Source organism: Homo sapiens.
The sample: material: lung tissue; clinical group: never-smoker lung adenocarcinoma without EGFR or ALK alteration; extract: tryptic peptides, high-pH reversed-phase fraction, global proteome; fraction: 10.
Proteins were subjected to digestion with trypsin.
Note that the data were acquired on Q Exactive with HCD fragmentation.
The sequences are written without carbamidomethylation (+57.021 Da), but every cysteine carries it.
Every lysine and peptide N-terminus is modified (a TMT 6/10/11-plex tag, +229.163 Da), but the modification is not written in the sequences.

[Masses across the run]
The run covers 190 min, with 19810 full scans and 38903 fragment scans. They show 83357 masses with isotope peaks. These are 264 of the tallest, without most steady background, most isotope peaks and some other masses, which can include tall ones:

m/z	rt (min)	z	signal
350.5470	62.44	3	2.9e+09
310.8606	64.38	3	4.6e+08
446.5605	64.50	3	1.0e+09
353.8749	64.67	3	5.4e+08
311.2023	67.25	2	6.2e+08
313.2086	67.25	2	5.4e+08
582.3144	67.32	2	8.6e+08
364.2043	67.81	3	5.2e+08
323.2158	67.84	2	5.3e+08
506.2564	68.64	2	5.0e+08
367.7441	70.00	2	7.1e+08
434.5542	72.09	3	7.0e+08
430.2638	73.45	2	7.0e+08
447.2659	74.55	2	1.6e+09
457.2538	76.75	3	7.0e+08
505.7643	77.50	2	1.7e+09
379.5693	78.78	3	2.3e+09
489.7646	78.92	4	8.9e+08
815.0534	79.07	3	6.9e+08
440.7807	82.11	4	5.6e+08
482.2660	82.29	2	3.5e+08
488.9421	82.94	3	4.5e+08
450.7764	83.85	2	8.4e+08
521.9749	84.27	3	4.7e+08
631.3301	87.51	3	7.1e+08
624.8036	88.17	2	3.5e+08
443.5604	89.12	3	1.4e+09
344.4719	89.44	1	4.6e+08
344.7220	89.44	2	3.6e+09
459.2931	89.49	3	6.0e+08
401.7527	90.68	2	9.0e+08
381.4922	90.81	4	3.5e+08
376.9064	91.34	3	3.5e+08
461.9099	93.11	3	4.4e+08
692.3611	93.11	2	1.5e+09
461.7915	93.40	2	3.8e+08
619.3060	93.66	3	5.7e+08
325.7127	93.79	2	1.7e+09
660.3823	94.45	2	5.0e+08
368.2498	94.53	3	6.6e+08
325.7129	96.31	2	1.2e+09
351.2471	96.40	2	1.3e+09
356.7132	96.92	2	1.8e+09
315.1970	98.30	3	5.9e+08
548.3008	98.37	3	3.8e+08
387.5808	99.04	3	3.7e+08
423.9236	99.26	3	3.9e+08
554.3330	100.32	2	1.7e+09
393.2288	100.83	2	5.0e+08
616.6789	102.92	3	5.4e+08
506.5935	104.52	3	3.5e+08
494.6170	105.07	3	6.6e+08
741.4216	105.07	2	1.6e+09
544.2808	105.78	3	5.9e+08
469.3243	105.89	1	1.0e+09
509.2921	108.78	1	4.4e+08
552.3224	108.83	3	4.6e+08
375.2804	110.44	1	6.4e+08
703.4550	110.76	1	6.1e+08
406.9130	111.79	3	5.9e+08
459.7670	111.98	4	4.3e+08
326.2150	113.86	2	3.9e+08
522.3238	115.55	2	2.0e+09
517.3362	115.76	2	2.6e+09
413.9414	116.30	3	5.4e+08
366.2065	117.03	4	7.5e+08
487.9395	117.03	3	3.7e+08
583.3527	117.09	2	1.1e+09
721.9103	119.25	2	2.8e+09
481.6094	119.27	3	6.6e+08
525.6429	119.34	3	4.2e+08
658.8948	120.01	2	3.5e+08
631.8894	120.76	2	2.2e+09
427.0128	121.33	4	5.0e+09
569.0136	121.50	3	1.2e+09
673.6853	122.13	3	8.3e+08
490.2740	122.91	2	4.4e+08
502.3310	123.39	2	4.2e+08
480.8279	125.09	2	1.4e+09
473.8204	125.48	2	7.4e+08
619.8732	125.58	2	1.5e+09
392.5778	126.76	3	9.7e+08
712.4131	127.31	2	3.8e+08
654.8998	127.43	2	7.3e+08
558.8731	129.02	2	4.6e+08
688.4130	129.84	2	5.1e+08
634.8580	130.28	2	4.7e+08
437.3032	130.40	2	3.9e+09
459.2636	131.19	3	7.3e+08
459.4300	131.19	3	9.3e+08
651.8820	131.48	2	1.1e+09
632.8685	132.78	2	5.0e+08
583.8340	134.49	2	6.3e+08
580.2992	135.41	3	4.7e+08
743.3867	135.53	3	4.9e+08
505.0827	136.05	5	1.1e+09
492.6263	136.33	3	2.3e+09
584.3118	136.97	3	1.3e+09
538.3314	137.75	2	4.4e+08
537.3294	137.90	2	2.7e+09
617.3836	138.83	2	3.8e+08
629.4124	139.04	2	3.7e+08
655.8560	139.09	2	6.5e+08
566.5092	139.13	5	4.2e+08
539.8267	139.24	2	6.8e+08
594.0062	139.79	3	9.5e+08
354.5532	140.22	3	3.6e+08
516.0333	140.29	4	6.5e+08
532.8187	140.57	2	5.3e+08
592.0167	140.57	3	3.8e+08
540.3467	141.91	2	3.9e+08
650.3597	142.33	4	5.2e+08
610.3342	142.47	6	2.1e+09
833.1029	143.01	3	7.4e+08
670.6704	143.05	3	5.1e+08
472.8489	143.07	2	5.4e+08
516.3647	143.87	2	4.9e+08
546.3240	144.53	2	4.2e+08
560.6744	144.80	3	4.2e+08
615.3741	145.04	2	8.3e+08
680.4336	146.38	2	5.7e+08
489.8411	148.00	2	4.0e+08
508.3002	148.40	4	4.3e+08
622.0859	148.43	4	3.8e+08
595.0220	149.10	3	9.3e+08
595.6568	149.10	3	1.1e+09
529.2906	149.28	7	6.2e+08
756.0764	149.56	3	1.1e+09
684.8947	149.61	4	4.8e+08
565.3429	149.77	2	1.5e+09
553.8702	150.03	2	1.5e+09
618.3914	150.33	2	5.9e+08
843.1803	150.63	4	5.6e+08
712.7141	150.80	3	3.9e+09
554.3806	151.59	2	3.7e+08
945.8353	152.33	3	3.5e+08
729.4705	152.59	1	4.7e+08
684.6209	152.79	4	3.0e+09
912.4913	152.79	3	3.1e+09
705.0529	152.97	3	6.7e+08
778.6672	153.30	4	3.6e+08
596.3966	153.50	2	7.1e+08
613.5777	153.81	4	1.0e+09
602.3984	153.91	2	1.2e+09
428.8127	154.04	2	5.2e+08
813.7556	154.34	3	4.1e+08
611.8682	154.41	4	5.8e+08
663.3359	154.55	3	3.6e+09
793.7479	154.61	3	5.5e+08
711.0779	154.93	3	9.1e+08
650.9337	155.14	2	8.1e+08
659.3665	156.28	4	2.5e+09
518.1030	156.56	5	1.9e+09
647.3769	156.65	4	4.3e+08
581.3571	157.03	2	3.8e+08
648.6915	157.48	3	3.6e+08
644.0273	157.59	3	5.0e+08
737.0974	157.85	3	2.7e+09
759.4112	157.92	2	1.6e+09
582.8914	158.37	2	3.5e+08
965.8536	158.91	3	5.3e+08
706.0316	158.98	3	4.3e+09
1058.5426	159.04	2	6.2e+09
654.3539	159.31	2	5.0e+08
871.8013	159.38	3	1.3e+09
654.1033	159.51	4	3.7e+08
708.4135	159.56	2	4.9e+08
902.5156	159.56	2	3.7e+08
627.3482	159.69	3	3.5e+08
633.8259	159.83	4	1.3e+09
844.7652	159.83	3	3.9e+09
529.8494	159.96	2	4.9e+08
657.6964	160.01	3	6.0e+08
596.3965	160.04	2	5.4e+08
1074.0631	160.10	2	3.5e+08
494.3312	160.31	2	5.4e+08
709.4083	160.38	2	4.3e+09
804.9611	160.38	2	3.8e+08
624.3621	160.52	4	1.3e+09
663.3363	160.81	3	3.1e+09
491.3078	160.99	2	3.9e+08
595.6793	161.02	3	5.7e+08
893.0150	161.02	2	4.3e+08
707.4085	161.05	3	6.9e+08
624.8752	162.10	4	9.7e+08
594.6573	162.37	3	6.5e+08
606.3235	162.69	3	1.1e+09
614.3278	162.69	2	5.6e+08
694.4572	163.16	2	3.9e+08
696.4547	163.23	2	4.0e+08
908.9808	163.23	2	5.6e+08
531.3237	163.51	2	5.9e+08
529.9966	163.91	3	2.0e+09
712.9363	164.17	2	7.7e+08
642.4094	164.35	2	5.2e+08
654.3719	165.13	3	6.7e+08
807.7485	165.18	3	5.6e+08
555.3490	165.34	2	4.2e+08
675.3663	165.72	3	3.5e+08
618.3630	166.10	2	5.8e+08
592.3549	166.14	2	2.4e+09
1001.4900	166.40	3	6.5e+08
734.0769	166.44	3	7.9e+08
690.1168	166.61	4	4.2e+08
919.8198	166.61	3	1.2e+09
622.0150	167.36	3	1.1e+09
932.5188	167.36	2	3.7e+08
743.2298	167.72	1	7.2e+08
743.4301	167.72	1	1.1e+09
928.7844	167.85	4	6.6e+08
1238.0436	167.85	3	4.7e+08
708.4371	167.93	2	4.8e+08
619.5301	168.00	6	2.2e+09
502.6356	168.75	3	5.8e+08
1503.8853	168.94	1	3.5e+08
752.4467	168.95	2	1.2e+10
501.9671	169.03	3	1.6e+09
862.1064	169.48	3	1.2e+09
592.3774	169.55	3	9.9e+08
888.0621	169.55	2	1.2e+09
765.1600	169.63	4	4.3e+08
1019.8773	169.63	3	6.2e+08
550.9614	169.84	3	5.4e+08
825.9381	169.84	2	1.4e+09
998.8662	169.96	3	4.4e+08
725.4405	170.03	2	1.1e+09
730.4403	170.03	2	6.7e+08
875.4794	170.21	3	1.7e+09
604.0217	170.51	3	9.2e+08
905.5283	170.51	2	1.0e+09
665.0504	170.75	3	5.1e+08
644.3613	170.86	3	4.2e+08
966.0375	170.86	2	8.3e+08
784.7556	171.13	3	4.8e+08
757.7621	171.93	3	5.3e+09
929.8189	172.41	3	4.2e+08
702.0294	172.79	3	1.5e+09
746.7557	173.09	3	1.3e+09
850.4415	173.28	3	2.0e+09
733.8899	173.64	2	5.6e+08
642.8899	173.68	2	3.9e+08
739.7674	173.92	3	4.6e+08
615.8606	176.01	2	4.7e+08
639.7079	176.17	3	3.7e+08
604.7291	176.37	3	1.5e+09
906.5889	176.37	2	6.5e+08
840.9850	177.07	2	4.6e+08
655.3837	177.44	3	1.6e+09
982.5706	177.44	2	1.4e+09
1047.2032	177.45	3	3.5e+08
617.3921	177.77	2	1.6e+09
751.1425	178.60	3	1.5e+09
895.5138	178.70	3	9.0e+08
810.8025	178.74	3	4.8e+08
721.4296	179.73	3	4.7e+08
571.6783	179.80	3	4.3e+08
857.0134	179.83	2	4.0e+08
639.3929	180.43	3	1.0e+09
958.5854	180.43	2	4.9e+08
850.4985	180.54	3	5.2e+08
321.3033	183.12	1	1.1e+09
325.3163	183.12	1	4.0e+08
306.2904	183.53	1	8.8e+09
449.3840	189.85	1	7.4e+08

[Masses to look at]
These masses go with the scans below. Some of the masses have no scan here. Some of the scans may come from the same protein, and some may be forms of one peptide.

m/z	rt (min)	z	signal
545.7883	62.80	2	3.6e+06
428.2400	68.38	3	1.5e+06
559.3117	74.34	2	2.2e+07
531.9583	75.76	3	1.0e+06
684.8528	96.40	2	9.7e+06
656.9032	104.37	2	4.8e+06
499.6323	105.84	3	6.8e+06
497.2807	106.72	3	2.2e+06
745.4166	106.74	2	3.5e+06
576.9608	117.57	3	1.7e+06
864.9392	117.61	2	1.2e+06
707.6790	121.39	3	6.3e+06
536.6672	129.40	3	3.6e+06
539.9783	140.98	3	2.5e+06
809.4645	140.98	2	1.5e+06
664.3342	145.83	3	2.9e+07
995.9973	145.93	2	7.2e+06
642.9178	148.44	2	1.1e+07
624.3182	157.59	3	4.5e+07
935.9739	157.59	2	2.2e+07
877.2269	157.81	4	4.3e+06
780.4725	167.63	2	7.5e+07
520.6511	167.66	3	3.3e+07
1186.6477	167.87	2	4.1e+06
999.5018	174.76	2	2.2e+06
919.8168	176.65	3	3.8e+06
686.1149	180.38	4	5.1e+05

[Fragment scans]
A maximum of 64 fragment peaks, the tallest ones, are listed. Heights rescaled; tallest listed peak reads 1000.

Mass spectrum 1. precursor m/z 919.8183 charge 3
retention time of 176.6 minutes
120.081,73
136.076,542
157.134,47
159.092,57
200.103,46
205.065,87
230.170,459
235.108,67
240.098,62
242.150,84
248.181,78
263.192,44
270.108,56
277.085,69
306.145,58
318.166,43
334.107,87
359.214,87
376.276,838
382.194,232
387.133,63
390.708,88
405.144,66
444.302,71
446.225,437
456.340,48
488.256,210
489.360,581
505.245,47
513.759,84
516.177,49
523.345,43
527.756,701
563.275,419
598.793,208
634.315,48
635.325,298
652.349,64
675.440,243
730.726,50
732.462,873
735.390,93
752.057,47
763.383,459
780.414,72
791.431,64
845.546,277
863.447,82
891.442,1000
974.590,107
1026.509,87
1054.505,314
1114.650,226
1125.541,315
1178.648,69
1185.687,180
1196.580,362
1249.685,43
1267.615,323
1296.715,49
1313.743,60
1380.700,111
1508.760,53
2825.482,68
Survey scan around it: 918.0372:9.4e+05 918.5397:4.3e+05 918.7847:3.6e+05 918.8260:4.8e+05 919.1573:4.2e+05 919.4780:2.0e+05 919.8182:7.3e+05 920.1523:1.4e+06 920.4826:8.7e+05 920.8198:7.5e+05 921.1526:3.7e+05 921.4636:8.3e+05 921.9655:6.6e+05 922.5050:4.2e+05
Fragment matches: y1 +K at 376.276, y2 +L at 489.360, y3 +W at 675.440, y4 +G at 732.462, y5 +I at 845.546, y6 +E at 974.590, y8 +GM[Oxidation] at 1178.648, y9 +A at 1249.685, b1 +E at 359.214, b2 +E at 488.256, b3 +F at 635.325, b4 +Q at 763.383, b5 +Q at 891.442, b6 +Y at 1054.505, b7 +A at 1125.541, b8 +A at 1196.580, b9 +A at 1267.615, b10 +L at 1380.700, b11 +Q at 1508.760, y8-CH4SO at 1114.650, y9-CH4SO at 1185.687, y10-CH4SO at 1313.743, a4 at 735.390, a5 at 863.447, a6 at 1026.509, internal QA at 200.103, internal GM[Oxidation] at 205.065, internal YA at 235.108, internal LQ at 242.150, internal M[Oxidation]E at 277.085, internal YAA at 306.145, internal GM[Oxidation]E at 334.107, internal AGM[Oxidation]E at 405.144, imm(F) at 120.081, imm(Y) at 136.076, imm(W) at 159.092, tag ion at 230.170
Proposed peptides:
1. EEFQQYAAALQAGM[Oxidation]EIGWLK: 99%
Source protein: Quinone oxidoreductase (CRYZ, Q08257)

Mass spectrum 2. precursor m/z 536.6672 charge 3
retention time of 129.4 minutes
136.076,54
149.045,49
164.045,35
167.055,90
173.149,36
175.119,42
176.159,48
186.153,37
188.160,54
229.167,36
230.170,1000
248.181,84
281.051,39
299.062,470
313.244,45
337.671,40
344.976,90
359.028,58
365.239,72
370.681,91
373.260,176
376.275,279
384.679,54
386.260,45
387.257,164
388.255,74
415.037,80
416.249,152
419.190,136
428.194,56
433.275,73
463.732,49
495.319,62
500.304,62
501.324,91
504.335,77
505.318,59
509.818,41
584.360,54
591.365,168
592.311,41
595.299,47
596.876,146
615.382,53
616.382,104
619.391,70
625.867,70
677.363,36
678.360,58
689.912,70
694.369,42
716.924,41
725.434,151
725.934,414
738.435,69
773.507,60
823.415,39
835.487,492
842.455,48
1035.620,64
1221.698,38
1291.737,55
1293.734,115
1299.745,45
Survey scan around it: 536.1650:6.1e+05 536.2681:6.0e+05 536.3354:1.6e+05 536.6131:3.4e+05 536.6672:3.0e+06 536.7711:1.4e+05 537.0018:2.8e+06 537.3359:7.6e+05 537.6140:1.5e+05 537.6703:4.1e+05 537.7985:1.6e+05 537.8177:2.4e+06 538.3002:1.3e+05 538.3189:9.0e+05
Fragment matches: y1 +K at 376.275, y2 +Q at 504.335, y3 +S at 591.365, y4 +F at 738.435, y5 +P at 835.487, y6++ +K at 596.876, b1 +W at 416.249, b2 +K at 773.507, b2++ at 387.257, a1 at 388.255, tag ion at 230.170
Proposed peptides:
1. WKPFSQK: 99%
Source protein: Intermembrane lipid transfer protein VPS13C (VPS13C, Q709C8)

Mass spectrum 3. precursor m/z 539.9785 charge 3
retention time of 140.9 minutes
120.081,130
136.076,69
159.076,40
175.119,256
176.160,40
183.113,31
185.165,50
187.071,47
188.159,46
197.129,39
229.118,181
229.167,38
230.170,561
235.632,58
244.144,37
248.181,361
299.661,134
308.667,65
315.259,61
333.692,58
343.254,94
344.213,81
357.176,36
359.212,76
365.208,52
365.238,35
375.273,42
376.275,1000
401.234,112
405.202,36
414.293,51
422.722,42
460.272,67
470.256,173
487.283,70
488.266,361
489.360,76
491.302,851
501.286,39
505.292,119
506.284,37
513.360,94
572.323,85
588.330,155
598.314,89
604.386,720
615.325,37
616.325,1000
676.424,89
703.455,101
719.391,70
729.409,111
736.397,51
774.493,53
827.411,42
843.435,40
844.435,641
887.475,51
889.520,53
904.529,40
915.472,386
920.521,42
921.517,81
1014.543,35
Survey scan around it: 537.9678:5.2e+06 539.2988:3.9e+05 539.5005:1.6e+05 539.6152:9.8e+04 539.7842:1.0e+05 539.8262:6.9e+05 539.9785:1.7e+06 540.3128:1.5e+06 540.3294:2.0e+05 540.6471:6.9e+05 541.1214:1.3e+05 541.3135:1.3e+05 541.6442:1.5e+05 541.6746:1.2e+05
Fragment matches: y1 +K at 376.275, y2 +D at 491.302, y3 +L at 604.386, y4 +V at 703.455, y5 +A at 774.493, y6 +D at 889.520, b1 +N at 344.213, b2 +G at 401.234, b3 +S at 488.266, b4 +Q at 616.325, b5 +I at 729.409, b6 +D at 844.435, b7 +A at 915.472, b8 +V at 1014.543, b3-H2O at 470.256, b4-H2O at 598.314, b6-NH3 at 827.411, a3 at 460.272, a4 at 588.330, a7 at 887.475, internal DA-CO at 159.076, internal DA at 187.071, internal ID at 229.118, internal QID at 357.176, tag ion at 230.170
Proposed peptides:
1. NGSQIDAVLDK: 99%
Source protein: Intermembrane lipid transfer protein VPS13C (VPS13C, Q709C8)

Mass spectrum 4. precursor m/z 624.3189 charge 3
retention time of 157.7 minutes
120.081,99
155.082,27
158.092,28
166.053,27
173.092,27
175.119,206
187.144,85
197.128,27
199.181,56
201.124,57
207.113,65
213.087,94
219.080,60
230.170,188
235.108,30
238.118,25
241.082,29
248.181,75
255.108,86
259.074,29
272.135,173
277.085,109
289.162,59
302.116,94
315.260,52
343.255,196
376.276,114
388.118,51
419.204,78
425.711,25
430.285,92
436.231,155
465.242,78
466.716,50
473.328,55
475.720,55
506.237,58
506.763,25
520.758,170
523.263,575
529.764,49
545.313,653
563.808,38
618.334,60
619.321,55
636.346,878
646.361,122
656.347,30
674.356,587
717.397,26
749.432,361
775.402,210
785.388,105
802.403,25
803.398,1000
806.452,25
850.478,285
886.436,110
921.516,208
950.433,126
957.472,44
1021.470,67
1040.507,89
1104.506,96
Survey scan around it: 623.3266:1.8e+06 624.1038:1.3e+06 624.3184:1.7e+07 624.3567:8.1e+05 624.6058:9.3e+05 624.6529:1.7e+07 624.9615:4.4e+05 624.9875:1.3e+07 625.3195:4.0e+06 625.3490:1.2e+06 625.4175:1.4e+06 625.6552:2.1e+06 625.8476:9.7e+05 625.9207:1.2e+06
Fragment matches: y1 +R at 175.119, y2 +N at 289.162, y3 +F at 436.231, y4 +S at 523.263, y5 +L at 636.346, y6 +I at 749.432, y7 +T at 850.478, y8 +A at 921.516, b1 +L at 343.255, b2 +S at 430.285, b3 +D at 545.313, b4 +E at 674.356, b5 +E at 803.398, b6 +M[Oxidation] at 950.433, b7 +A at 1021.470, y1-NH3 at 158.092, y2-NH3 at 272.135, y3-NH3 at 419.204, y4-NH3 at 506.237, y5-H2O at 618.334, y5-NH3 at 619.321, b4-H2O at 656.347, b5-H2O at 785.388, b6-CH4SO at 886.436, b7-CH4SO at 957.472, b8-H2O at 1104.506, a1 at 315.260, a4 at 646.361, a5 at 775.402, internal AT-H2O at 155.082, internal AT at 173.092, internal LS at 201.124, internal SF-CO at 207.113, internal M[Oxidation]A at 219.080, internal SF at 235.108, internal EM[Oxidation]-H2O at 259.074, internal EM[Oxidation] at 277.085, imm(F) at 120.081, tag ion at 230.170
Proposed peptides:
1. LSDEEM[Oxidation]ATILSFNR: 99%
Source protein: Aldo-keto reductase family 1 member B10 (AKR1B10, O60218) (or a close relative)

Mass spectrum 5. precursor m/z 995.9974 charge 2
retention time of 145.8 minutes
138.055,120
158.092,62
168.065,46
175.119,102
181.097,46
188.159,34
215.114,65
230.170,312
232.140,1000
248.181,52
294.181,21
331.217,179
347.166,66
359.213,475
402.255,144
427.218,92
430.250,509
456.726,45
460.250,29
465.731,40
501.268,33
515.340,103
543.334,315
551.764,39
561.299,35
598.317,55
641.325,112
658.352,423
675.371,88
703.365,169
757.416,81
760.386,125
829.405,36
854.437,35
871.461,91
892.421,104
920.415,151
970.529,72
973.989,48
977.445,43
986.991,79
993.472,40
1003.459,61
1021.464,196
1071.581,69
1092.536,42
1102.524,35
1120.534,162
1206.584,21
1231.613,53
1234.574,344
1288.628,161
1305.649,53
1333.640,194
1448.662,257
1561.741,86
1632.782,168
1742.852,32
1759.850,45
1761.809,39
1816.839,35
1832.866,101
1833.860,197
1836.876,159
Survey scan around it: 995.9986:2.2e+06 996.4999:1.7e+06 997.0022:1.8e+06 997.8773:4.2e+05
Fragment matches: y1 +R at 175.119, y2 +G at 232.140, y3 +D at 347.166, y4 +L at 460.250, y5 +T at 561.299, y6 +P at 658.352, y7 +V at 757.416, y8 +N at 871.461, y9 +V at 970.529, y10 +T at 1071.581, y11 +C at 1231.613, y12 +G at 1288.628, y13 +C at 1448.662, y14 +L at 1561.741, y15 +A at 1632.782, b1 +E at 359.213, b2 +A at 430.250, b3 +L at 543.334, b4 +C at 703.365, b5 +G at 760.386, b6 +C at 920.415, b7 +T at 1021.464, b8 +V at 1120.534, b9 +N at 1234.574, b10 +V at 1333.640, b14 at 1759.850, y1-NH3 at 158.092, y2-NH3 at 215.114, y6-NH3 at 641.325, y8-NH3 at 854.437, b7-H2O at 1003.459, b8-H2O at 1102.524, a1 at 331.217, a2 at 402.255, a3 at 515.340, a4 at 675.371, a6 at 892.421, a7 at 993.472, a8 at 1092.536, a9 at 1206.584, a10 at 1305.649, p-H2O++ at 986.991, internal PTLD at 427.218, tag ion at 230.170
Proposed peptides:
1. EALCGCTVNVPTLDGR: 99%
Source protein: DnaJ homolog subfamily B member 1 (DNAJB1, P25685)

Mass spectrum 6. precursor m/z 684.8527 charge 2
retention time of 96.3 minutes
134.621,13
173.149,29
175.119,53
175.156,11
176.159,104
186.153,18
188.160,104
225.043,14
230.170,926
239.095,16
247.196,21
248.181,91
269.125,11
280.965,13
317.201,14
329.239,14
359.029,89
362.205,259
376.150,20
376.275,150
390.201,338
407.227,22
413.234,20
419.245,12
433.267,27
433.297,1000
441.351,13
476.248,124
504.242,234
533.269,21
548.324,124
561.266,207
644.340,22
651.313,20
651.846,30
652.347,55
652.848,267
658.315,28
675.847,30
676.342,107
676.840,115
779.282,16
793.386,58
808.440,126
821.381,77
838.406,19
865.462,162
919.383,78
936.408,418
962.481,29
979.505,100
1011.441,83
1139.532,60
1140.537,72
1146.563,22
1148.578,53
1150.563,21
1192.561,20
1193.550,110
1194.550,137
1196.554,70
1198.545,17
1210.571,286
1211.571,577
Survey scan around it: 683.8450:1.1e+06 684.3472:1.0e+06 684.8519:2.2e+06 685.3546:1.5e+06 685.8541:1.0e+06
Fragment matches: y1 +K at 376.275, y2 +G at 433.297, y3 +D at 548.324, y5 +PY at 808.440, y6 +G at 865.462, y7 +N at 979.505, b1 +C at 390.201, b2 +N at 504.242, b3 +G at 561.266, b4 +P at 658.315, b5 +Y at 821.381, b6 +D at 936.408, y7-NH3 at 962.481, b6-NH3 at 919.383, a1 at 362.205, a2 at 476.248, a3 at 533.269, a5 at 793.386, p-H2O++ at 675.847, p-NH3++ at 676.342, internal NGP at 269.125, internal PYD at 376.150, tag ion at 230.170, p-NH3++ iso1 at 676.840
Proposed peptides:
1. CNGPYDGK: 99%
Source protein: Isoform 2 of Glyoxalase domain-containing protein 4 (GLOD4, Q9HC38-2) (or a close relative)

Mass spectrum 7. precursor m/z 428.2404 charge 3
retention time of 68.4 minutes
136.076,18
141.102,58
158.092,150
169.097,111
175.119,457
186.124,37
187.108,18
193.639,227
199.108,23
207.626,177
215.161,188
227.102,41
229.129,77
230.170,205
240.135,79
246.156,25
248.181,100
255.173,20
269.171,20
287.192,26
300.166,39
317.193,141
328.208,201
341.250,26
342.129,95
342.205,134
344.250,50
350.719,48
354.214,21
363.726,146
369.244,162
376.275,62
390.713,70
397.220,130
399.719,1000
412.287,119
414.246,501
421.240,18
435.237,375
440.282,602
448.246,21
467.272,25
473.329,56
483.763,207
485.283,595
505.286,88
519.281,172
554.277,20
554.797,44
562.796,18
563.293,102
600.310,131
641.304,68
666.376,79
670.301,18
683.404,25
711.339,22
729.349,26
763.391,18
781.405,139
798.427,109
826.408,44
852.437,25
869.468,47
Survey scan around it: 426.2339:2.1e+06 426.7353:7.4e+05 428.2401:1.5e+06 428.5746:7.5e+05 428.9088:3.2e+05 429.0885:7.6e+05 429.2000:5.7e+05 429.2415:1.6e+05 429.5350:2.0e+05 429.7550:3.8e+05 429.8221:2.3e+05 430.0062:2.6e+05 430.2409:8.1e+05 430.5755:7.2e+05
Fragment matches: y1 +R at 175.119, y2 +A at 246.156, y3 +A at 317.193, y4 +P at 414.246, y4++ at 207.626, y5 +A at 485.283, y6 +D at 600.310, y7 +E at 729.349, y8 +P at 826.408, b1++ +R at 193.639, b4 +APE at 683.404, b4++ at 342.205, b5 +D at 798.427, b5++ at 399.719, b6 +A at 869.468, b6++ at 435.237, b7++ +P at 483.763, b8++ +A at 519.281, b9++ +A at 554.797, y1-NH3 at 158.092, y2-NH3 at 229.129, y3-NH3 at 300.166, y4-NH3 at 397.220, y7-H2O at 711.339, b2-NH3 at 440.282, b3-NH3++ at 269.171, b4-NH3 at 666.376, b5-NH3 at 781.405, b5-H2O++ at 390.713, b6-NH3 at 852.437, internal AP-CO at 141.102, internal AP at 169.097, internal PE-CO at 199.108, internal PE at 227.102, internal APA at 240.135, internal PED at 342.129, tag ion at 230.170
Proposed peptides:
1. RAPEDAPAAR: 99%
Source protein: Zinc finger protein ZFPM1 (ZFPM1, Q8IX07)

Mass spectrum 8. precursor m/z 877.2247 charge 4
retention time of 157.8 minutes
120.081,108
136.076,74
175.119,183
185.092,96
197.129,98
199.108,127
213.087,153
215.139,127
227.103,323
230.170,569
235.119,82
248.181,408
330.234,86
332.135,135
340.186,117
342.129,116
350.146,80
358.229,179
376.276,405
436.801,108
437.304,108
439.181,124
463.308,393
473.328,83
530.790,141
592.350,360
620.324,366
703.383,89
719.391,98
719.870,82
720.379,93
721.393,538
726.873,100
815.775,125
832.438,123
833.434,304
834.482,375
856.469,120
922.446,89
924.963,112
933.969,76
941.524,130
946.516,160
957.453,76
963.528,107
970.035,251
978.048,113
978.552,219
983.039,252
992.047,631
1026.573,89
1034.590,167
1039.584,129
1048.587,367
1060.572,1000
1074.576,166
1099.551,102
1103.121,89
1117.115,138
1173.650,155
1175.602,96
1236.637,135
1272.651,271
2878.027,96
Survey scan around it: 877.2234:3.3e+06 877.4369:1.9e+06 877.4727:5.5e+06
Fragment matches: y1 +K at 376.276, y2 +S at 463.308, y3 +E at 592.350, y4 +E at 721.393, y5 +I at 834.482, y6 +E at 963.528, y7 +P at 1060.572, y7++ at 530.790, y8 +D at 1175.602, y9 +P at 1272.651, b1 +Q at 358.229, b3 +FD at 620.324, b4 +V at 719.391, b5 +N at 833.434, b6 +L at 946.516, b7 +Q at 1074.576, b8 +V at 1173.650, b13++ at 856.469, b15++ +LG at 941.524, b16++ +T at 992.047, b17++ +I at 1048.587, b18++ +H at 1117.115, b20+++ +PD at 815.775, y4-H2O at 703.383, b16-H2O++ at 983.039, b17-H2O++ at 1039.584, a1 at 330.234, internal PD-CO at 185.092, internal VP at 197.129, internal PE-CO at 199.108, internal PD at 213.087, internal TI at 215.139, internal PE at 227.103, internal HP at 235.119, internal PEI at 340.186, internal DPE at 342.129, internal HPD at 350.146, internal PDPE at 439.181, imm(F) at 120.081, tag ion at 230.170
Proposed peptides:
1. QFDVNLQVPDRAVLGTIHPDPEIEESK at M+1: 99%
Source protein: Transport and Golgi organization protein 1 homolog (MIA3, Q5JRA6)

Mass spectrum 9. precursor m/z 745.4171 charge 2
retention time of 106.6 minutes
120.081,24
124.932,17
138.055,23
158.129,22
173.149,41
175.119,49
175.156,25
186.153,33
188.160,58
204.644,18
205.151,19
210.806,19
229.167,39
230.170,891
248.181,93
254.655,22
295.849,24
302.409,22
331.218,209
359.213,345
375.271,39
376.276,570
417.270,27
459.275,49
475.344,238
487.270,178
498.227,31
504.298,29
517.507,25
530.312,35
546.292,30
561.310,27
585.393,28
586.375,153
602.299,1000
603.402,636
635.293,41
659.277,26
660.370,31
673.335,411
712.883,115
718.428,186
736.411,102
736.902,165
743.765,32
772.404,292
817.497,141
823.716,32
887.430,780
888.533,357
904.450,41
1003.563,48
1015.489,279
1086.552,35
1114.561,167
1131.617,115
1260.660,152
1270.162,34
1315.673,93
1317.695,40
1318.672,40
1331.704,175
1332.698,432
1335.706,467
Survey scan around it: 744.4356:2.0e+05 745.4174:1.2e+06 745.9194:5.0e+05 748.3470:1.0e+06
Fragment matches: y1 +K at 376.276, y2 +V at 475.344, y3 +Q at 603.402, y4 +D at 718.428, y5 +V at 817.497, y6 +A at 888.533, y7 +D at 1003.563, y8 +Q at 1131.617, b1 +E at 359.213, b2 +Q at 487.270, b3 +D at 602.299, b4 +A at 673.335, b5 +V at 772.404, b6 +D at 887.430, b7 +Q at 1015.489, b8 +V at 1114.561, y3-H2O at 585.393, y3-NH3 at 586.375, a1 at 331.218, a2 at 459.275, p-H2O++ at 736.411, p-NH3++ at 736.902, tag ion at 230.170
Proposed peptides:
1. EQDAVDQVK: 99%
Source protein: Tripartite motif-containing protein 29 (TRIM29, Q14134)

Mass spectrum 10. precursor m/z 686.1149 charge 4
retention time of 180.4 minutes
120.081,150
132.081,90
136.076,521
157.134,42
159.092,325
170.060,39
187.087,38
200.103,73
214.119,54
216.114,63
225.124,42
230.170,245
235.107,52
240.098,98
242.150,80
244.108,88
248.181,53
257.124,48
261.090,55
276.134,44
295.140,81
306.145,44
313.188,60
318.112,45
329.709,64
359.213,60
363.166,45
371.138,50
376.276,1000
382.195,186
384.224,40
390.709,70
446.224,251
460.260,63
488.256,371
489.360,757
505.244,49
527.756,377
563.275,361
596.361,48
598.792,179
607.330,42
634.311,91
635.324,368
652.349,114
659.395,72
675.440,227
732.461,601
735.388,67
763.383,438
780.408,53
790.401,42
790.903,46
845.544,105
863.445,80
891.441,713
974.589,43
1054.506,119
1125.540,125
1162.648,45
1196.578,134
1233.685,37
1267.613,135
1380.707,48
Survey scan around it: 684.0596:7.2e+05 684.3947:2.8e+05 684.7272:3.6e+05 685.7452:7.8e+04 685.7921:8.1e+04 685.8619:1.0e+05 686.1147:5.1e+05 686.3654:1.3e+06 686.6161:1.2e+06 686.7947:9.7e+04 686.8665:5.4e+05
Compared with scan 1, the neutral mass is about 16.00 Da lighter. Recurring here: scan 1's b9, b10, y1, y2, y3, y4, y5 and y6. Moved by the same mass: that scan's y8 to 1162.648, y9 to 1233.685.
Fragment matches: y1 +K at 376.276, y2 +L at 489.360, y3 +W at 675.440, y4 +G at 732.461, y5 +I at 845.544, y6 +E at 974.589, y8 +GM at 1162.648, y9 +A at 1233.685, b1 +E at 359.213, b2 +E at 488.256, b3 +F at 635.324, b4 +Q at 763.383, b5 +Q at 891.441, b6 +Y at 1054.506, b7 +A at 1125.540, b8 +A at 1196.578, b9 +A at 1267.613, b10 +L at 1380.707, y3-NH3++ at 329.709, a2 at 460.260, a3 at 607.330, a4 at 735.388, a5 at 863.445, internal QA at 200.103, internal AAA at 214.119, internal GW-CO at 216.114, internal YA at 235.107, internal LQ at 242.150, internal GW at 244.108, internal QQ at 257.124, internal ME at 261.090, internal FQ at 276.134, internal YAA at 306.145, internal ALQ at 313.188, internal GME at 318.112, internal QYA at 363.166, internal AALQ at 384.224, imm(F) at 120.081, imm(Y) at 136.076, imm(W) at 159.092, tag ion at 230.170
Proposed peptides:
1. EEFQQYAAALQAGMEIGWLK: 99%
Source protein: Quinone oxidoreductase (CRYZ, Q08257)

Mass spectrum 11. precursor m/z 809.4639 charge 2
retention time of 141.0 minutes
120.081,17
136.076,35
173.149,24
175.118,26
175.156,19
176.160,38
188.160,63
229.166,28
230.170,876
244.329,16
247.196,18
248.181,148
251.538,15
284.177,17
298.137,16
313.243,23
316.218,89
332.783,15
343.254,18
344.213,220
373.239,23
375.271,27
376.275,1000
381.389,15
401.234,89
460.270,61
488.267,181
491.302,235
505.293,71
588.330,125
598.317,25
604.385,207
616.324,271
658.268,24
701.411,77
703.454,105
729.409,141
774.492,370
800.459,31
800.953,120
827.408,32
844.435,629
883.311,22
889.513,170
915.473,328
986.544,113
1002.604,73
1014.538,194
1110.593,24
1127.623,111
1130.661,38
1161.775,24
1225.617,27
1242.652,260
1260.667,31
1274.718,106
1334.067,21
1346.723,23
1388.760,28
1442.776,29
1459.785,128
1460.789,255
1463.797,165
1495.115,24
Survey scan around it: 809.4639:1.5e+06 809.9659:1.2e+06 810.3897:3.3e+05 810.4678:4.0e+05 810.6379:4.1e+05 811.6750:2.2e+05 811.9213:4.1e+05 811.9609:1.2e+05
The same neutral mass as scan 3, at another charge and at about the same time. The peaks in common include scan 3's b7, b8, y1, y2, y3, y4, y5 and y6.
Fragment matches: y1 +K at 376.275, y2 +D at 491.302, y3 +L at 604.385, y4 +V at 703.454, y5 +A at 774.492, y6 +D at 889.513, y7 +I at 1002.604, y8 +Q at 1130.661, y10 +GS at 1274.718, b1 +N at 344.213, b2 +G at 401.234, b3 +S at 488.267, b4 +Q at 616.324, b5 +I at 729.409, b6 +D at 844.435, b7 +A at 915.473, b8 +V at 1014.538, b9 +L at 1127.623, b10 +D at 1242.652, b4-H2O at 598.317, b6-NH3 at 827.408, b9-NH3 at 1110.593, b10-NH3 at 1225.617, a1 at 316.218, a2 at 373.239, a3 at 460.270, a4 at 588.330, a5 at 701.411, a8 at 986.544, p-H2O++ at 800.459, p-NH3++ at 800.953, tag ion at 230.170
Proposed peptides:
1. NGSQIDAVLDK: 99%
Source protein: Intermembrane lipid transfer protein VPS13C (VPS13C, Q709C8)

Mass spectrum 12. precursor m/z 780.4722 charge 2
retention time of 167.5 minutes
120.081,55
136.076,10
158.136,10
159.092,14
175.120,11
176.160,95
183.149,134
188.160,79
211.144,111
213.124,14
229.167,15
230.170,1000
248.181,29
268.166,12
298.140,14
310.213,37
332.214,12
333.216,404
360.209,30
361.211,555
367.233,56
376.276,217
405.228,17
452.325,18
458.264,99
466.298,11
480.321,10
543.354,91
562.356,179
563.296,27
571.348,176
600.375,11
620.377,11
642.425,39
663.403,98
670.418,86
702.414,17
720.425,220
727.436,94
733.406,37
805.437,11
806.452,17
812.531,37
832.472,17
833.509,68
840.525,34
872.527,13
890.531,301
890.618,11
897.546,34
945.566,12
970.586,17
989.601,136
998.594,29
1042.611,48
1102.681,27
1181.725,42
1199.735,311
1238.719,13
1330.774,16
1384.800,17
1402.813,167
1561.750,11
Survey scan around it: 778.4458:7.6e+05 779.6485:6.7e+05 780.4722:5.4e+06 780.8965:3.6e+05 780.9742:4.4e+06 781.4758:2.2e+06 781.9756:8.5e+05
Fragment matches: y1 +K at 376.276, y2 +W at 562.356, y3 +T at 663.403, y4 +G at 720.425, y5 +L at 833.509, y6 +G at 890.531, y7 +V at 989.601, y8 +I at 1102.681, y9 +P at 1199.735, y9++ at 600.375, b1 +M at 361.211, b2 +P at 458.264, b3 +I at 571.348, b4 +V at 670.418, b5 +G at 727.436, b6 +L at 840.525, b7 +G at 897.546, b8 +T at 998.594, y4-H2O at 702.414, y6-H2O at 872.527, y9-H2O at 1181.725, a1 at 333.216, a3 at 543.354, a4 at 642.425, a6 at 812.531, internal PI-CO at 183.149, internal PI at 211.144, internal PIV at 310.213, internal PIVG at 367.233, internal PIVGL at 480.321, imm(W) at 159.092, tag ion at 230.170
Proposed peptides:
1. MPIVGLGTWK: 99%
Source protein: Aldo-keto reductase family 1 member B10 (AKR1B10, O60218)

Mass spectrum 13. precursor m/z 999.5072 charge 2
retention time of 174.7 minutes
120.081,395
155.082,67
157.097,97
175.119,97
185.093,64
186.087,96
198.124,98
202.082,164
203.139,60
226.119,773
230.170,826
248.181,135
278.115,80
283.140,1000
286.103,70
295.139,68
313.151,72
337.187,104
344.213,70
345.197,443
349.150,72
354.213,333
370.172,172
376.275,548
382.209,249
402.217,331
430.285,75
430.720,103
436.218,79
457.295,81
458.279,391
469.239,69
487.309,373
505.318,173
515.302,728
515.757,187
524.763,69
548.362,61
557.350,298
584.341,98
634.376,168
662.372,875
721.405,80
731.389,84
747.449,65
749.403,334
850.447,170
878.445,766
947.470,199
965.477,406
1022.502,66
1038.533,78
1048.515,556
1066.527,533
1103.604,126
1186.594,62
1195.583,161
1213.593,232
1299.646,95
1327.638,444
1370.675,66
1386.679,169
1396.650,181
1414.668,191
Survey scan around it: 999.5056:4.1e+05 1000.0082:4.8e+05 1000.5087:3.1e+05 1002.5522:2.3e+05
Fragment matches: y2 +AI at 203.139, y6 at 584.341, b1 +D at 345.197, b2 +G at 402.217, b3 +I at 515.302, b4 +F at 662.372, b5 +S at 749.403, b6 +E at 878.445, b7 +S at 965.477, b8 +T at 1066.527, b9 +F at 1213.593, b10 +N at 1327.638, b11 +S at 1414.668, b5-H2O at 731.389, b7-H2O at 947.470, b8-H2O at 1048.515, b9-H2O at 1195.583, b11-H2O at 1396.650, a3 at 487.309, a4 at 634.376, a5 at 721.405, a6 at 850.447, a8 at 1038.533, a10 at 1299.646, a11 at 1386.679, internal GV at 157.097, internal SP at 185.093, internal QG at 186.087, internal PQ-CO at 198.124, internal NS at 202.082, internal PQ at 226.119, internal PQG at 283.140, internal SPQ-H2O at 295.139, internal SPQ at 313.151, internal FNS at 349.150, internal SPQG at 370.172, internal PQGV at 382.209, imm(F) at 120.081, tag ion at 230.170
Proposed peptides:
1. DGIFSESTFNSPQGVAI: 99%
Source protein: NHL repeat-containing protein 2 (NHLRC2, Q8NBF2)

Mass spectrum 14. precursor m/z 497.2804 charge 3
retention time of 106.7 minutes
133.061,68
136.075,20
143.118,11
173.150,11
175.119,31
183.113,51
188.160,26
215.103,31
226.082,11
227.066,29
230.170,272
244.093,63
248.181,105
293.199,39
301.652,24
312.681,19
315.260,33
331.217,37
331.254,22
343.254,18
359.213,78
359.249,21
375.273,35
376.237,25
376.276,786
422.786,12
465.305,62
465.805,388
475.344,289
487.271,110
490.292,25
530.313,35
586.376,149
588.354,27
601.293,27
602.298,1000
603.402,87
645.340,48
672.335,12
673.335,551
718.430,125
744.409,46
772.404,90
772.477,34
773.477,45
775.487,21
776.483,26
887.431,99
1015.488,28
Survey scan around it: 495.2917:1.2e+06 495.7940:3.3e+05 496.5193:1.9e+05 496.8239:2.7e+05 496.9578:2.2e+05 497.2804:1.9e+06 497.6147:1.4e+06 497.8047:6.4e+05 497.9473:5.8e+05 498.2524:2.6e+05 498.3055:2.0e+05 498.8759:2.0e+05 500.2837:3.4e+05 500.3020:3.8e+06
Same neutral mass as scan 9, at another charge and at about the same time. The peaks in common include that scan's b4, b5, b6, b7, y1, y2, y3 and y4.
Fragment matches: y1 +K at 376.276, y2 +V at 475.344, y3 +Q at 603.402, y4 +D at 718.430, b1 +E at 359.213, b2 +Q at 487.271, b3 +D at 602.298, b4 +A at 673.335, b5 +V at 772.404, b6 +D at 887.431, b7 +Q at 1015.488, y1-NH3 at 359.249, y3-NH3 at 586.376, a1 at 331.217, a4 at 645.340, a5 at 744.409, internal VD at 215.103, internal QD at 244.093, tag ion at 230.170
Proposed peptides:
1. EQDAVDQVK: 99%
Source protein: Tripartite motif-containing protein 29 (TRIM29, Q14134)

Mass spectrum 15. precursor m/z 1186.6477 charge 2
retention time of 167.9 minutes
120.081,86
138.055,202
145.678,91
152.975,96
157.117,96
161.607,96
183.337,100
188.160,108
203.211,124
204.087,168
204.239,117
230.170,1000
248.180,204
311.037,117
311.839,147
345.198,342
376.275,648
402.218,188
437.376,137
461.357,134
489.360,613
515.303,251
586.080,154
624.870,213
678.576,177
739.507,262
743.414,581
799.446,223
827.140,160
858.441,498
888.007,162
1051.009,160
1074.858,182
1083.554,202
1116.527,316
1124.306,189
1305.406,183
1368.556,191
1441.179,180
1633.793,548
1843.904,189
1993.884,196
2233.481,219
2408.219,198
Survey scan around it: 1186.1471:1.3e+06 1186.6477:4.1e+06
Fragment matches: y1 +K at 376.275, y2 +I at 489.360, y4 +HL at 739.507, b1 +D at 345.198, b2 +G at 402.218, b3 +L at 515.303, b5 +LD at 743.414, b6 +D at 858.441, b8 +EE at 1116.527, b13 at 1633.793, imm(F) at 120.081, tag ion at 230.170
Proposed peptides:
1. DGLLDDEEFALAN[Deamidated]HLIK: 55%
2. DGLLDDEEFALANHLIK at M+1: 35%
Either deamidation, or the instrument picked a heavier isotope.
Source protein: EH domain-containing protein 1 (EHD1, Q9H4M9)

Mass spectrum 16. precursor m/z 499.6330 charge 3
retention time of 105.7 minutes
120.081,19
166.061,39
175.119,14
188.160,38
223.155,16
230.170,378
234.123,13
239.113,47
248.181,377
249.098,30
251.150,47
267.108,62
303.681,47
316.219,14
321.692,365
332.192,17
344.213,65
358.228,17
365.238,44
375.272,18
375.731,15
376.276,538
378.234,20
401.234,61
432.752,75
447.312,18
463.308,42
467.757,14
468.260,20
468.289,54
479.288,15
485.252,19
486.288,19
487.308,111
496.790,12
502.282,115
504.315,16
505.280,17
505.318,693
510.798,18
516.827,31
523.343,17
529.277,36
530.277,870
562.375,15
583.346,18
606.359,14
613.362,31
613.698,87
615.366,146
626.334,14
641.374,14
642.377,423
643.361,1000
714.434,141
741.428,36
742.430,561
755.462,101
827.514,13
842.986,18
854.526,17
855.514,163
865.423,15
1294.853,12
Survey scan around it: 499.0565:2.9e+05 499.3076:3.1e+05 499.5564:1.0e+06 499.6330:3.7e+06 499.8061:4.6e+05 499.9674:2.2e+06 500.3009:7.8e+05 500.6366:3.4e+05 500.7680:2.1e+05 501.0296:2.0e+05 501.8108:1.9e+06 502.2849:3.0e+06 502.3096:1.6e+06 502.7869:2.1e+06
Fragment matches: y1 +K at 376.276, y2 +E at 505.318, y3 +H at 642.377, y3++ at 321.692, y4 +I at 755.462, y4++ at 378.234, y5 +V at 854.526, b1 +N at 344.213, b2 +G at 401.234, b3 +E at 530.277, b4 +L at 643.361, b5 +V at 742.430, b6 +I at 855.514, b7++ +H at 496.790, y2-H2O at 487.308, b4-NH3 at 626.334, a1 at 316.219, a3 at 502.282, a4 at 615.366, a5 at 714.434, a6 at 827.514, internal IH-CO at 223.155, internal HE-CO at 239.113, internal HE-H2O at 249.098, internal IH at 251.150, internal HE at 267.108, tag ion at 230.170
Proposed peptides:
1. NGELVIHEK: 99%
Source protein: Tumor necrosis factor ligand superfamily member 10 (TNFSF10, P50591)

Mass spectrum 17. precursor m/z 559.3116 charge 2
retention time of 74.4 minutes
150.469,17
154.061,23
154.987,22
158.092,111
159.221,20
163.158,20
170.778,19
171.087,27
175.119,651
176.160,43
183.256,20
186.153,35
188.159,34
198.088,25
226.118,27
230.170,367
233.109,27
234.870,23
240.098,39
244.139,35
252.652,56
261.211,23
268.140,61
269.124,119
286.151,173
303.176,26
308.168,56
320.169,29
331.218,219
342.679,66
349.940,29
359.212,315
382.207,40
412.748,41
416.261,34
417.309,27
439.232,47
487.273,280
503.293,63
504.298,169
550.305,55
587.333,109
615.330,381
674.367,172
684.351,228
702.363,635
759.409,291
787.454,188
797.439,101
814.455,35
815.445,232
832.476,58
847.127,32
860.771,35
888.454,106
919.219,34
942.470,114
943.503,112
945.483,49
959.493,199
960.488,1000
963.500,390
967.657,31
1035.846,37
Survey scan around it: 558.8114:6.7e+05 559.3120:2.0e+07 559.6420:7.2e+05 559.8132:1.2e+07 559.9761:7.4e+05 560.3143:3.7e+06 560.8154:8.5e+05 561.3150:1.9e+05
Fragment matches: y1 +R at 175.119, y2 +Q at 303.176, y3 +L at 416.261, y4 +S at 503.293, y6 +QQ at 759.409, b1 +E at 359.212, b2 +Q at 487.273, b3 +Q at 615.330, b4 +S at 702.363, b5 +L at 815.445, b6 +Q at 943.503, y1-NH3 at 158.092, y2-NH3 at 286.151, b4-H2O at 684.351, b5-H2O at 797.439, a1 at 331.218, a3 at 587.333, a4 at 674.367, a5 at 787.454, p-H2O++ at 550.305, tag ion at 230.170
Proposed peptides:
1. EQQSLQR: 99%
Source protein: Transport and Golgi organization protein 1 homolog (MIA3, Q5JRA6)

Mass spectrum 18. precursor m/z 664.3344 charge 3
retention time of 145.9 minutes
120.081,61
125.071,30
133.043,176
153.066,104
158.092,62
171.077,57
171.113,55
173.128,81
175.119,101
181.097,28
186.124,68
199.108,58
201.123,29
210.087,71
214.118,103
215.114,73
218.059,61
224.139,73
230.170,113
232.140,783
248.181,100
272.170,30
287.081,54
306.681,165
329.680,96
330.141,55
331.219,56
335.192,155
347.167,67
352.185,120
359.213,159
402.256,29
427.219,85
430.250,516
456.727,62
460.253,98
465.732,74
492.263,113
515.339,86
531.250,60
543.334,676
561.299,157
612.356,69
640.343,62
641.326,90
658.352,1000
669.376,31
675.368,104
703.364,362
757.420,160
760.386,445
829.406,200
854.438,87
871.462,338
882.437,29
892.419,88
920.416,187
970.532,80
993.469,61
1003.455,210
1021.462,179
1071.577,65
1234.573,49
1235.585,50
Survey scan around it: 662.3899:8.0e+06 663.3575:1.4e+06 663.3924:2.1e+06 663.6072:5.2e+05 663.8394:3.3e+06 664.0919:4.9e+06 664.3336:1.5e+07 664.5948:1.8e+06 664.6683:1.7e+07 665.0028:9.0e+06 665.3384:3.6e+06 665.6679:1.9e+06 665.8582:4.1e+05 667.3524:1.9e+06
The same neutral mass as scan 5, in a different charge state and at about the same time. Shared peaks include scan 5's y3, y4, y5, y6, y7, y8, y9 and y10.
Fragment matches: y1 +R at 175.119, y2 +G at 232.140, y3 +D at 347.167, y4 +L at 460.253, y5 +T at 561.299, y6 +P at 658.352, y6++ at 329.680, y7 +V at 757.420, y8 +N at 871.462, y9 +V at 970.532, y10 +T at 1071.577, b1 +E at 359.213, b2 +A at 430.250, b3 +L at 543.334, b4 +C at 703.364, b5 +G at 760.386, b6 +C at 920.416, b7 +T at 1021.462, b9 +VN at 1234.573, y1-NH3 at 158.092, y2-NH3 at 215.114, y3-NH3 at 330.141, y6-H2O at 640.343, y6-NH3 at 641.326, y8-NH3 at 854.438, b7-H2O at 1003.455, a1 at 331.219, a2 at 402.256, a3 at 515.339, a4 at 675.368, a6 at 892.419, a7 at 993.469, internal PT-CO at 171.113, internal TV-CO at 173.128, internal PT-H2O at 181.097, internal VN-CO at 186.124, internal PT at 199.108, internal TV at 201.123, internal VN at 214.118, internal CG at 218.059, internal PTLD at 427.219, imm(C(cam)) at 133.043, tag ion at 230.170, b9 iso1 at 1235.585
Proposed peptides:
1. EALCGCTVNVPTLDGR: 99%
Source protein: DnaJ homolog subfamily B member 1 (DNAJB1, P25685)

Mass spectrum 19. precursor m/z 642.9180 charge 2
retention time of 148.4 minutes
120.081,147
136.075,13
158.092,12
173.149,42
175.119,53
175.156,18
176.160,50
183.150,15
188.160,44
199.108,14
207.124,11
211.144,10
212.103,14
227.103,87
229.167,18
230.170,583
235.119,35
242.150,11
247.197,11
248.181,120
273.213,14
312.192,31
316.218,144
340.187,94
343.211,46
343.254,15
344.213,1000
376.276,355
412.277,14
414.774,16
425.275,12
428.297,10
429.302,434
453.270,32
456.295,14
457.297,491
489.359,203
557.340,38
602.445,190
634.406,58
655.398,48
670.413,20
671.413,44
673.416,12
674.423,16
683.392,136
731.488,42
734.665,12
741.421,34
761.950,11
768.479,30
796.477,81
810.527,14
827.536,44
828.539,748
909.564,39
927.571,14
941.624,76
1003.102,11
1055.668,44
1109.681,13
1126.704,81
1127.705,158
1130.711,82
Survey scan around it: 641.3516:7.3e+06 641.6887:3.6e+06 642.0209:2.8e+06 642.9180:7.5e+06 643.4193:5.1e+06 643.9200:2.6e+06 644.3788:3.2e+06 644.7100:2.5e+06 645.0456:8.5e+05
Fragment matches: y1 +K at 376.276, y2 +L at 489.359, y3 +I at 602.445, y4 +E at 731.488, y5 +P at 828.539, y5++ at 414.774, y6 +I at 941.624, b1 +N at 344.213, b2 +I at 457.297, b4 +PE at 683.392, b5 +I at 796.477, b6 +L at 909.564, y5-H2O at 810.527, a1 at 316.218, a2 at 429.302, a4 at 655.398, a5 at 768.479, p-NH3++ at 634.406, internal IP-CO at 183.150, internal PE-CO at 199.108, internal IP at 211.144, internal PE at 227.103, internal IPE at 340.187, internal IPEI at 453.270, tag ion at 230.170
Proposed peptides:
1. NIPEILK: 99%
Source protein: Intermembrane lipid transfer protein VPS13C (VPS13C, Q709C8)

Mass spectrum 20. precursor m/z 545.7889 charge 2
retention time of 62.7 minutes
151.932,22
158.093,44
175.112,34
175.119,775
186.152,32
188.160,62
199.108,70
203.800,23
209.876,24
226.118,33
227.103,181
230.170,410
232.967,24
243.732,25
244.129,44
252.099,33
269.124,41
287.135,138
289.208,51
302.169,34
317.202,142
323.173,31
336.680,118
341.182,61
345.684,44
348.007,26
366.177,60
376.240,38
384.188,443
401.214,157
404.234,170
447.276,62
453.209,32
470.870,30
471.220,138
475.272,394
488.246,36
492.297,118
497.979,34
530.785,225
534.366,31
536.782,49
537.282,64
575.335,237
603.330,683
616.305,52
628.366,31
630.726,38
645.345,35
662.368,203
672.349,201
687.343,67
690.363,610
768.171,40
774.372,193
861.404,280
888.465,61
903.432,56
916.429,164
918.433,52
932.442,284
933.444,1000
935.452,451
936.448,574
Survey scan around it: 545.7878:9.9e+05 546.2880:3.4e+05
Fragment matches: y1 +R at 175.119, y3 +PE at 401.214, y4 +S at 488.246, y5 +Q at 616.305, y6 +A at 687.343, y7 +S at 774.372, b1 +S at 317.202, b2 +S at 404.234, b3 +A at 475.272, b4 +Q at 603.330, b5 +S at 690.363, y1-NH3 at 158.093, y2-NH3 at 287.135, y3-NH3 at 384.188, y4-NH3 at 471.220, b5-H2O at 672.349, a1 at 289.208, a2 at 376.240, a3 at 447.276, a4 at 575.335, a5 at 662.368, p-H2O++ at 536.782, internal PE-CO at 199.108, internal PE at 227.103, tag ion at 230.170, p-H2O++ iso1 at 537.282
Proposed peptides:
1. SSAQSPER: 99%
Source protein: Intermembrane lipid transfer protein VPS13C (VPS13C, Q709C8)

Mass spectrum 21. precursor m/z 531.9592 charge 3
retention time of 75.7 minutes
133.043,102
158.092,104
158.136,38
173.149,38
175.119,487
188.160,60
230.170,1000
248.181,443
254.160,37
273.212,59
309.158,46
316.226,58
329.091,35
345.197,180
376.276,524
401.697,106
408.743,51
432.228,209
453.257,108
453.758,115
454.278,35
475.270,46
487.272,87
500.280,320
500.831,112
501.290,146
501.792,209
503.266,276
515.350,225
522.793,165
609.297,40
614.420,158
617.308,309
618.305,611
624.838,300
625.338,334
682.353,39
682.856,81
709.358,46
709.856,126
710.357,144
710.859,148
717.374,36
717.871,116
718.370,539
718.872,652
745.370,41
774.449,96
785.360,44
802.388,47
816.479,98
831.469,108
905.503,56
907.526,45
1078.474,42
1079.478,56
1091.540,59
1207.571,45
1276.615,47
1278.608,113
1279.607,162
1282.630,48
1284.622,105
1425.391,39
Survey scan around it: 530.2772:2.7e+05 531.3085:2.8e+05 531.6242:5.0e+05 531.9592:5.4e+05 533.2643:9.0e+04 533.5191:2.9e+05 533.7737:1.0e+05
Fragment matches: y1 +K at 376.276, y3++ +VR at 316.226, y9++ at 624.838, b1 +D at 345.197, b2 +S at 432.228, b3 +A at 503.266, b4 +N at 617.308, b5 +Q at 745.370, b6 +G at 802.388, b9++ +CVR at 609.297, y2-NH3 at 515.350, y3-NH3 at 614.420, y4-NH3 at 774.449, y5-NH3 at 831.469, b6-NH3 at 785.360, a3 at 475.270, a5 at 717.374, imm(C(cam)) at 133.043, tag ion at 230.170, y9++ iso1 at 625.338
Proposed peptides:
1. DSANQGCVRK at M+1: 99%
Source protein: Intermembrane lipid transfer protein VPS13C (VPS13C, Q709C8)

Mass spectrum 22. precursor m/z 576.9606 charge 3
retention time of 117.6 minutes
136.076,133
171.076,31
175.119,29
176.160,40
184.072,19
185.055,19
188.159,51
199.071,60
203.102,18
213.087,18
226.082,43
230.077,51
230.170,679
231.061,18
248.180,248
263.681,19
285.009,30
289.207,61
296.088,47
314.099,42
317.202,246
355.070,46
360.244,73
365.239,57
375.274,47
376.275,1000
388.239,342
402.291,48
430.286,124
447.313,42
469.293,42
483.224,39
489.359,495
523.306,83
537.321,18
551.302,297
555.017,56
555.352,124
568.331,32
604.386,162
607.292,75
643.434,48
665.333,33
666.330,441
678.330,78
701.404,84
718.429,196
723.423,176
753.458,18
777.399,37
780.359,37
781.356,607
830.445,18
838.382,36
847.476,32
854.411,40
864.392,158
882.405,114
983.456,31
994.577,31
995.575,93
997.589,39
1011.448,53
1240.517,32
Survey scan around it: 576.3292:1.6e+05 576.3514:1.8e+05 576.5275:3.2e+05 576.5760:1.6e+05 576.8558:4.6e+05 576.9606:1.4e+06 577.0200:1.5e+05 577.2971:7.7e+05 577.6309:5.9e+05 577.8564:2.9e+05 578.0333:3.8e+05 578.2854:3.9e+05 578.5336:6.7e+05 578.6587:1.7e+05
Fragment matches: y1 +K at 376.275, y2 +L at 489.359, y3 +D at 604.386, y4 +N at 718.429, y5 +E at 847.476, b1 +S at 317.202, b2 +A at 388.239, b3 +Y at 551.302, b4 +D at 666.330, b5 +D at 781.356, b6 +T at 882.405, b7 +E at 1011.448, b9 +ND at 1240.517, y4-NH3 at 701.404, y5-NH3 at 830.445, b6-H2O at 864.392, a1 at 289.207, a2 at 360.244, a3 at 523.306, a6 at 854.411, a7 at 983.456, internal ND at 230.077, internal DD at 231.061, imm(Y) at 136.076, tag ion at 230.170
Proposed peptides:
1. SAYDDTENDLK: 99%
Source protein: Transport and Golgi organization protein 1 homolog (MIA3, Q5JRA6)

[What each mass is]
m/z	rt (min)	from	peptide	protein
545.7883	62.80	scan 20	SSAQSPER	VPS13C
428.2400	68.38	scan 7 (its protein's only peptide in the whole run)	RAPEDAPAAR	ZFPM1 (rests on one peptide)
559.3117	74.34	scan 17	EQQSLQR	MIA3
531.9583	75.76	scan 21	DSANQGCVRK at M+1	VPS13C
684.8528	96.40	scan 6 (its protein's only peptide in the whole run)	CNGPYDGK	GLOD4 (or a close relative) (rests on one peptide)
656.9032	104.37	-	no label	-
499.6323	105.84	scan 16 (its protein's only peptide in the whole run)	NGELVIHEK	TNFSF10 (rests on one peptide)
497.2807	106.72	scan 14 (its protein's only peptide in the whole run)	EQDAVDQVK	TRIM29 (rests on one peptide)
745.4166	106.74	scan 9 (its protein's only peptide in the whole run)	EQDAVDQVK	TRIM29 (rests on one peptide)
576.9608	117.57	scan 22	SAYDDTENDLK	MIA3
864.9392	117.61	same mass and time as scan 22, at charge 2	SAYDDTENDLK	MIA3
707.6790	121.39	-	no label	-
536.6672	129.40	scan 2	WKPFSQK	VPS13C
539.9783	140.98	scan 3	NGSQIDAVLDK	VPS13C
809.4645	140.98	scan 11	NGSQIDAVLDK	VPS13C
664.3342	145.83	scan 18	EALCGCTVNVPTLDGR	DNAJB1
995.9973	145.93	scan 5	EALCGCTVNVPTLDGR	DNAJB1
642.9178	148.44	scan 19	NIPEILK	VPS13C
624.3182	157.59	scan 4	LSDEEM[Oxidation]ATILSFNR	AKR1B10 (or a close relative)
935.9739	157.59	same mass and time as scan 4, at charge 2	LSDEEM[Oxidation]ATILSFNR	AKR1B10 (or a close relative)
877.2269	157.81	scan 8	QFDVNLQVPDRAVLGTIHPDPEIEESK at M+1	MIA3
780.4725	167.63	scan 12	MPIVGLGTWK	AKR1B10
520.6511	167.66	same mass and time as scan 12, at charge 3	MPIVGLGTWK	AKR1B10
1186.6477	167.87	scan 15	DGLLDDEEFALAN[Deamidated]HLIK (uncertain)	EHD1
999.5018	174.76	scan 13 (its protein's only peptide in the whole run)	DGIFSESTFNSPQGVAI	NHLRC2 (rests on one peptide)
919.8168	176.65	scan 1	EEFQQYAAALQAGM[Oxidation]EIGWLK	CRYZ
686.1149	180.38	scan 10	EEFQQYAAALQAGMEIGWLK	CRYZ

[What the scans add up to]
- Scans 2, 3, 11, 19, 20 and 21: 5 peptides of Intermembrane lipid transfer protein VPS13C (VPS13C, Q709C8). These scans cover residues 548-554, 838-845, 2037-2047, 3127-3133 and 3701-3710 of its 3753 residues.
- Scans 4 and 12: 2 peptides of Aldo-keto reductase family 1 member B10 (AKR1B10, O60218). These scans cover residues 13-22 and 281-294 of its 316 residues. 1 of the peptides could also come from a close relative.
- Scans 8, 17 and 22: 3 peptides of Transport and Golgi organization protein 1 homolog (MIA3, Q5JRA6). These scans cover residues 519-529, 753-779 and 932-938 of its 1907 residues.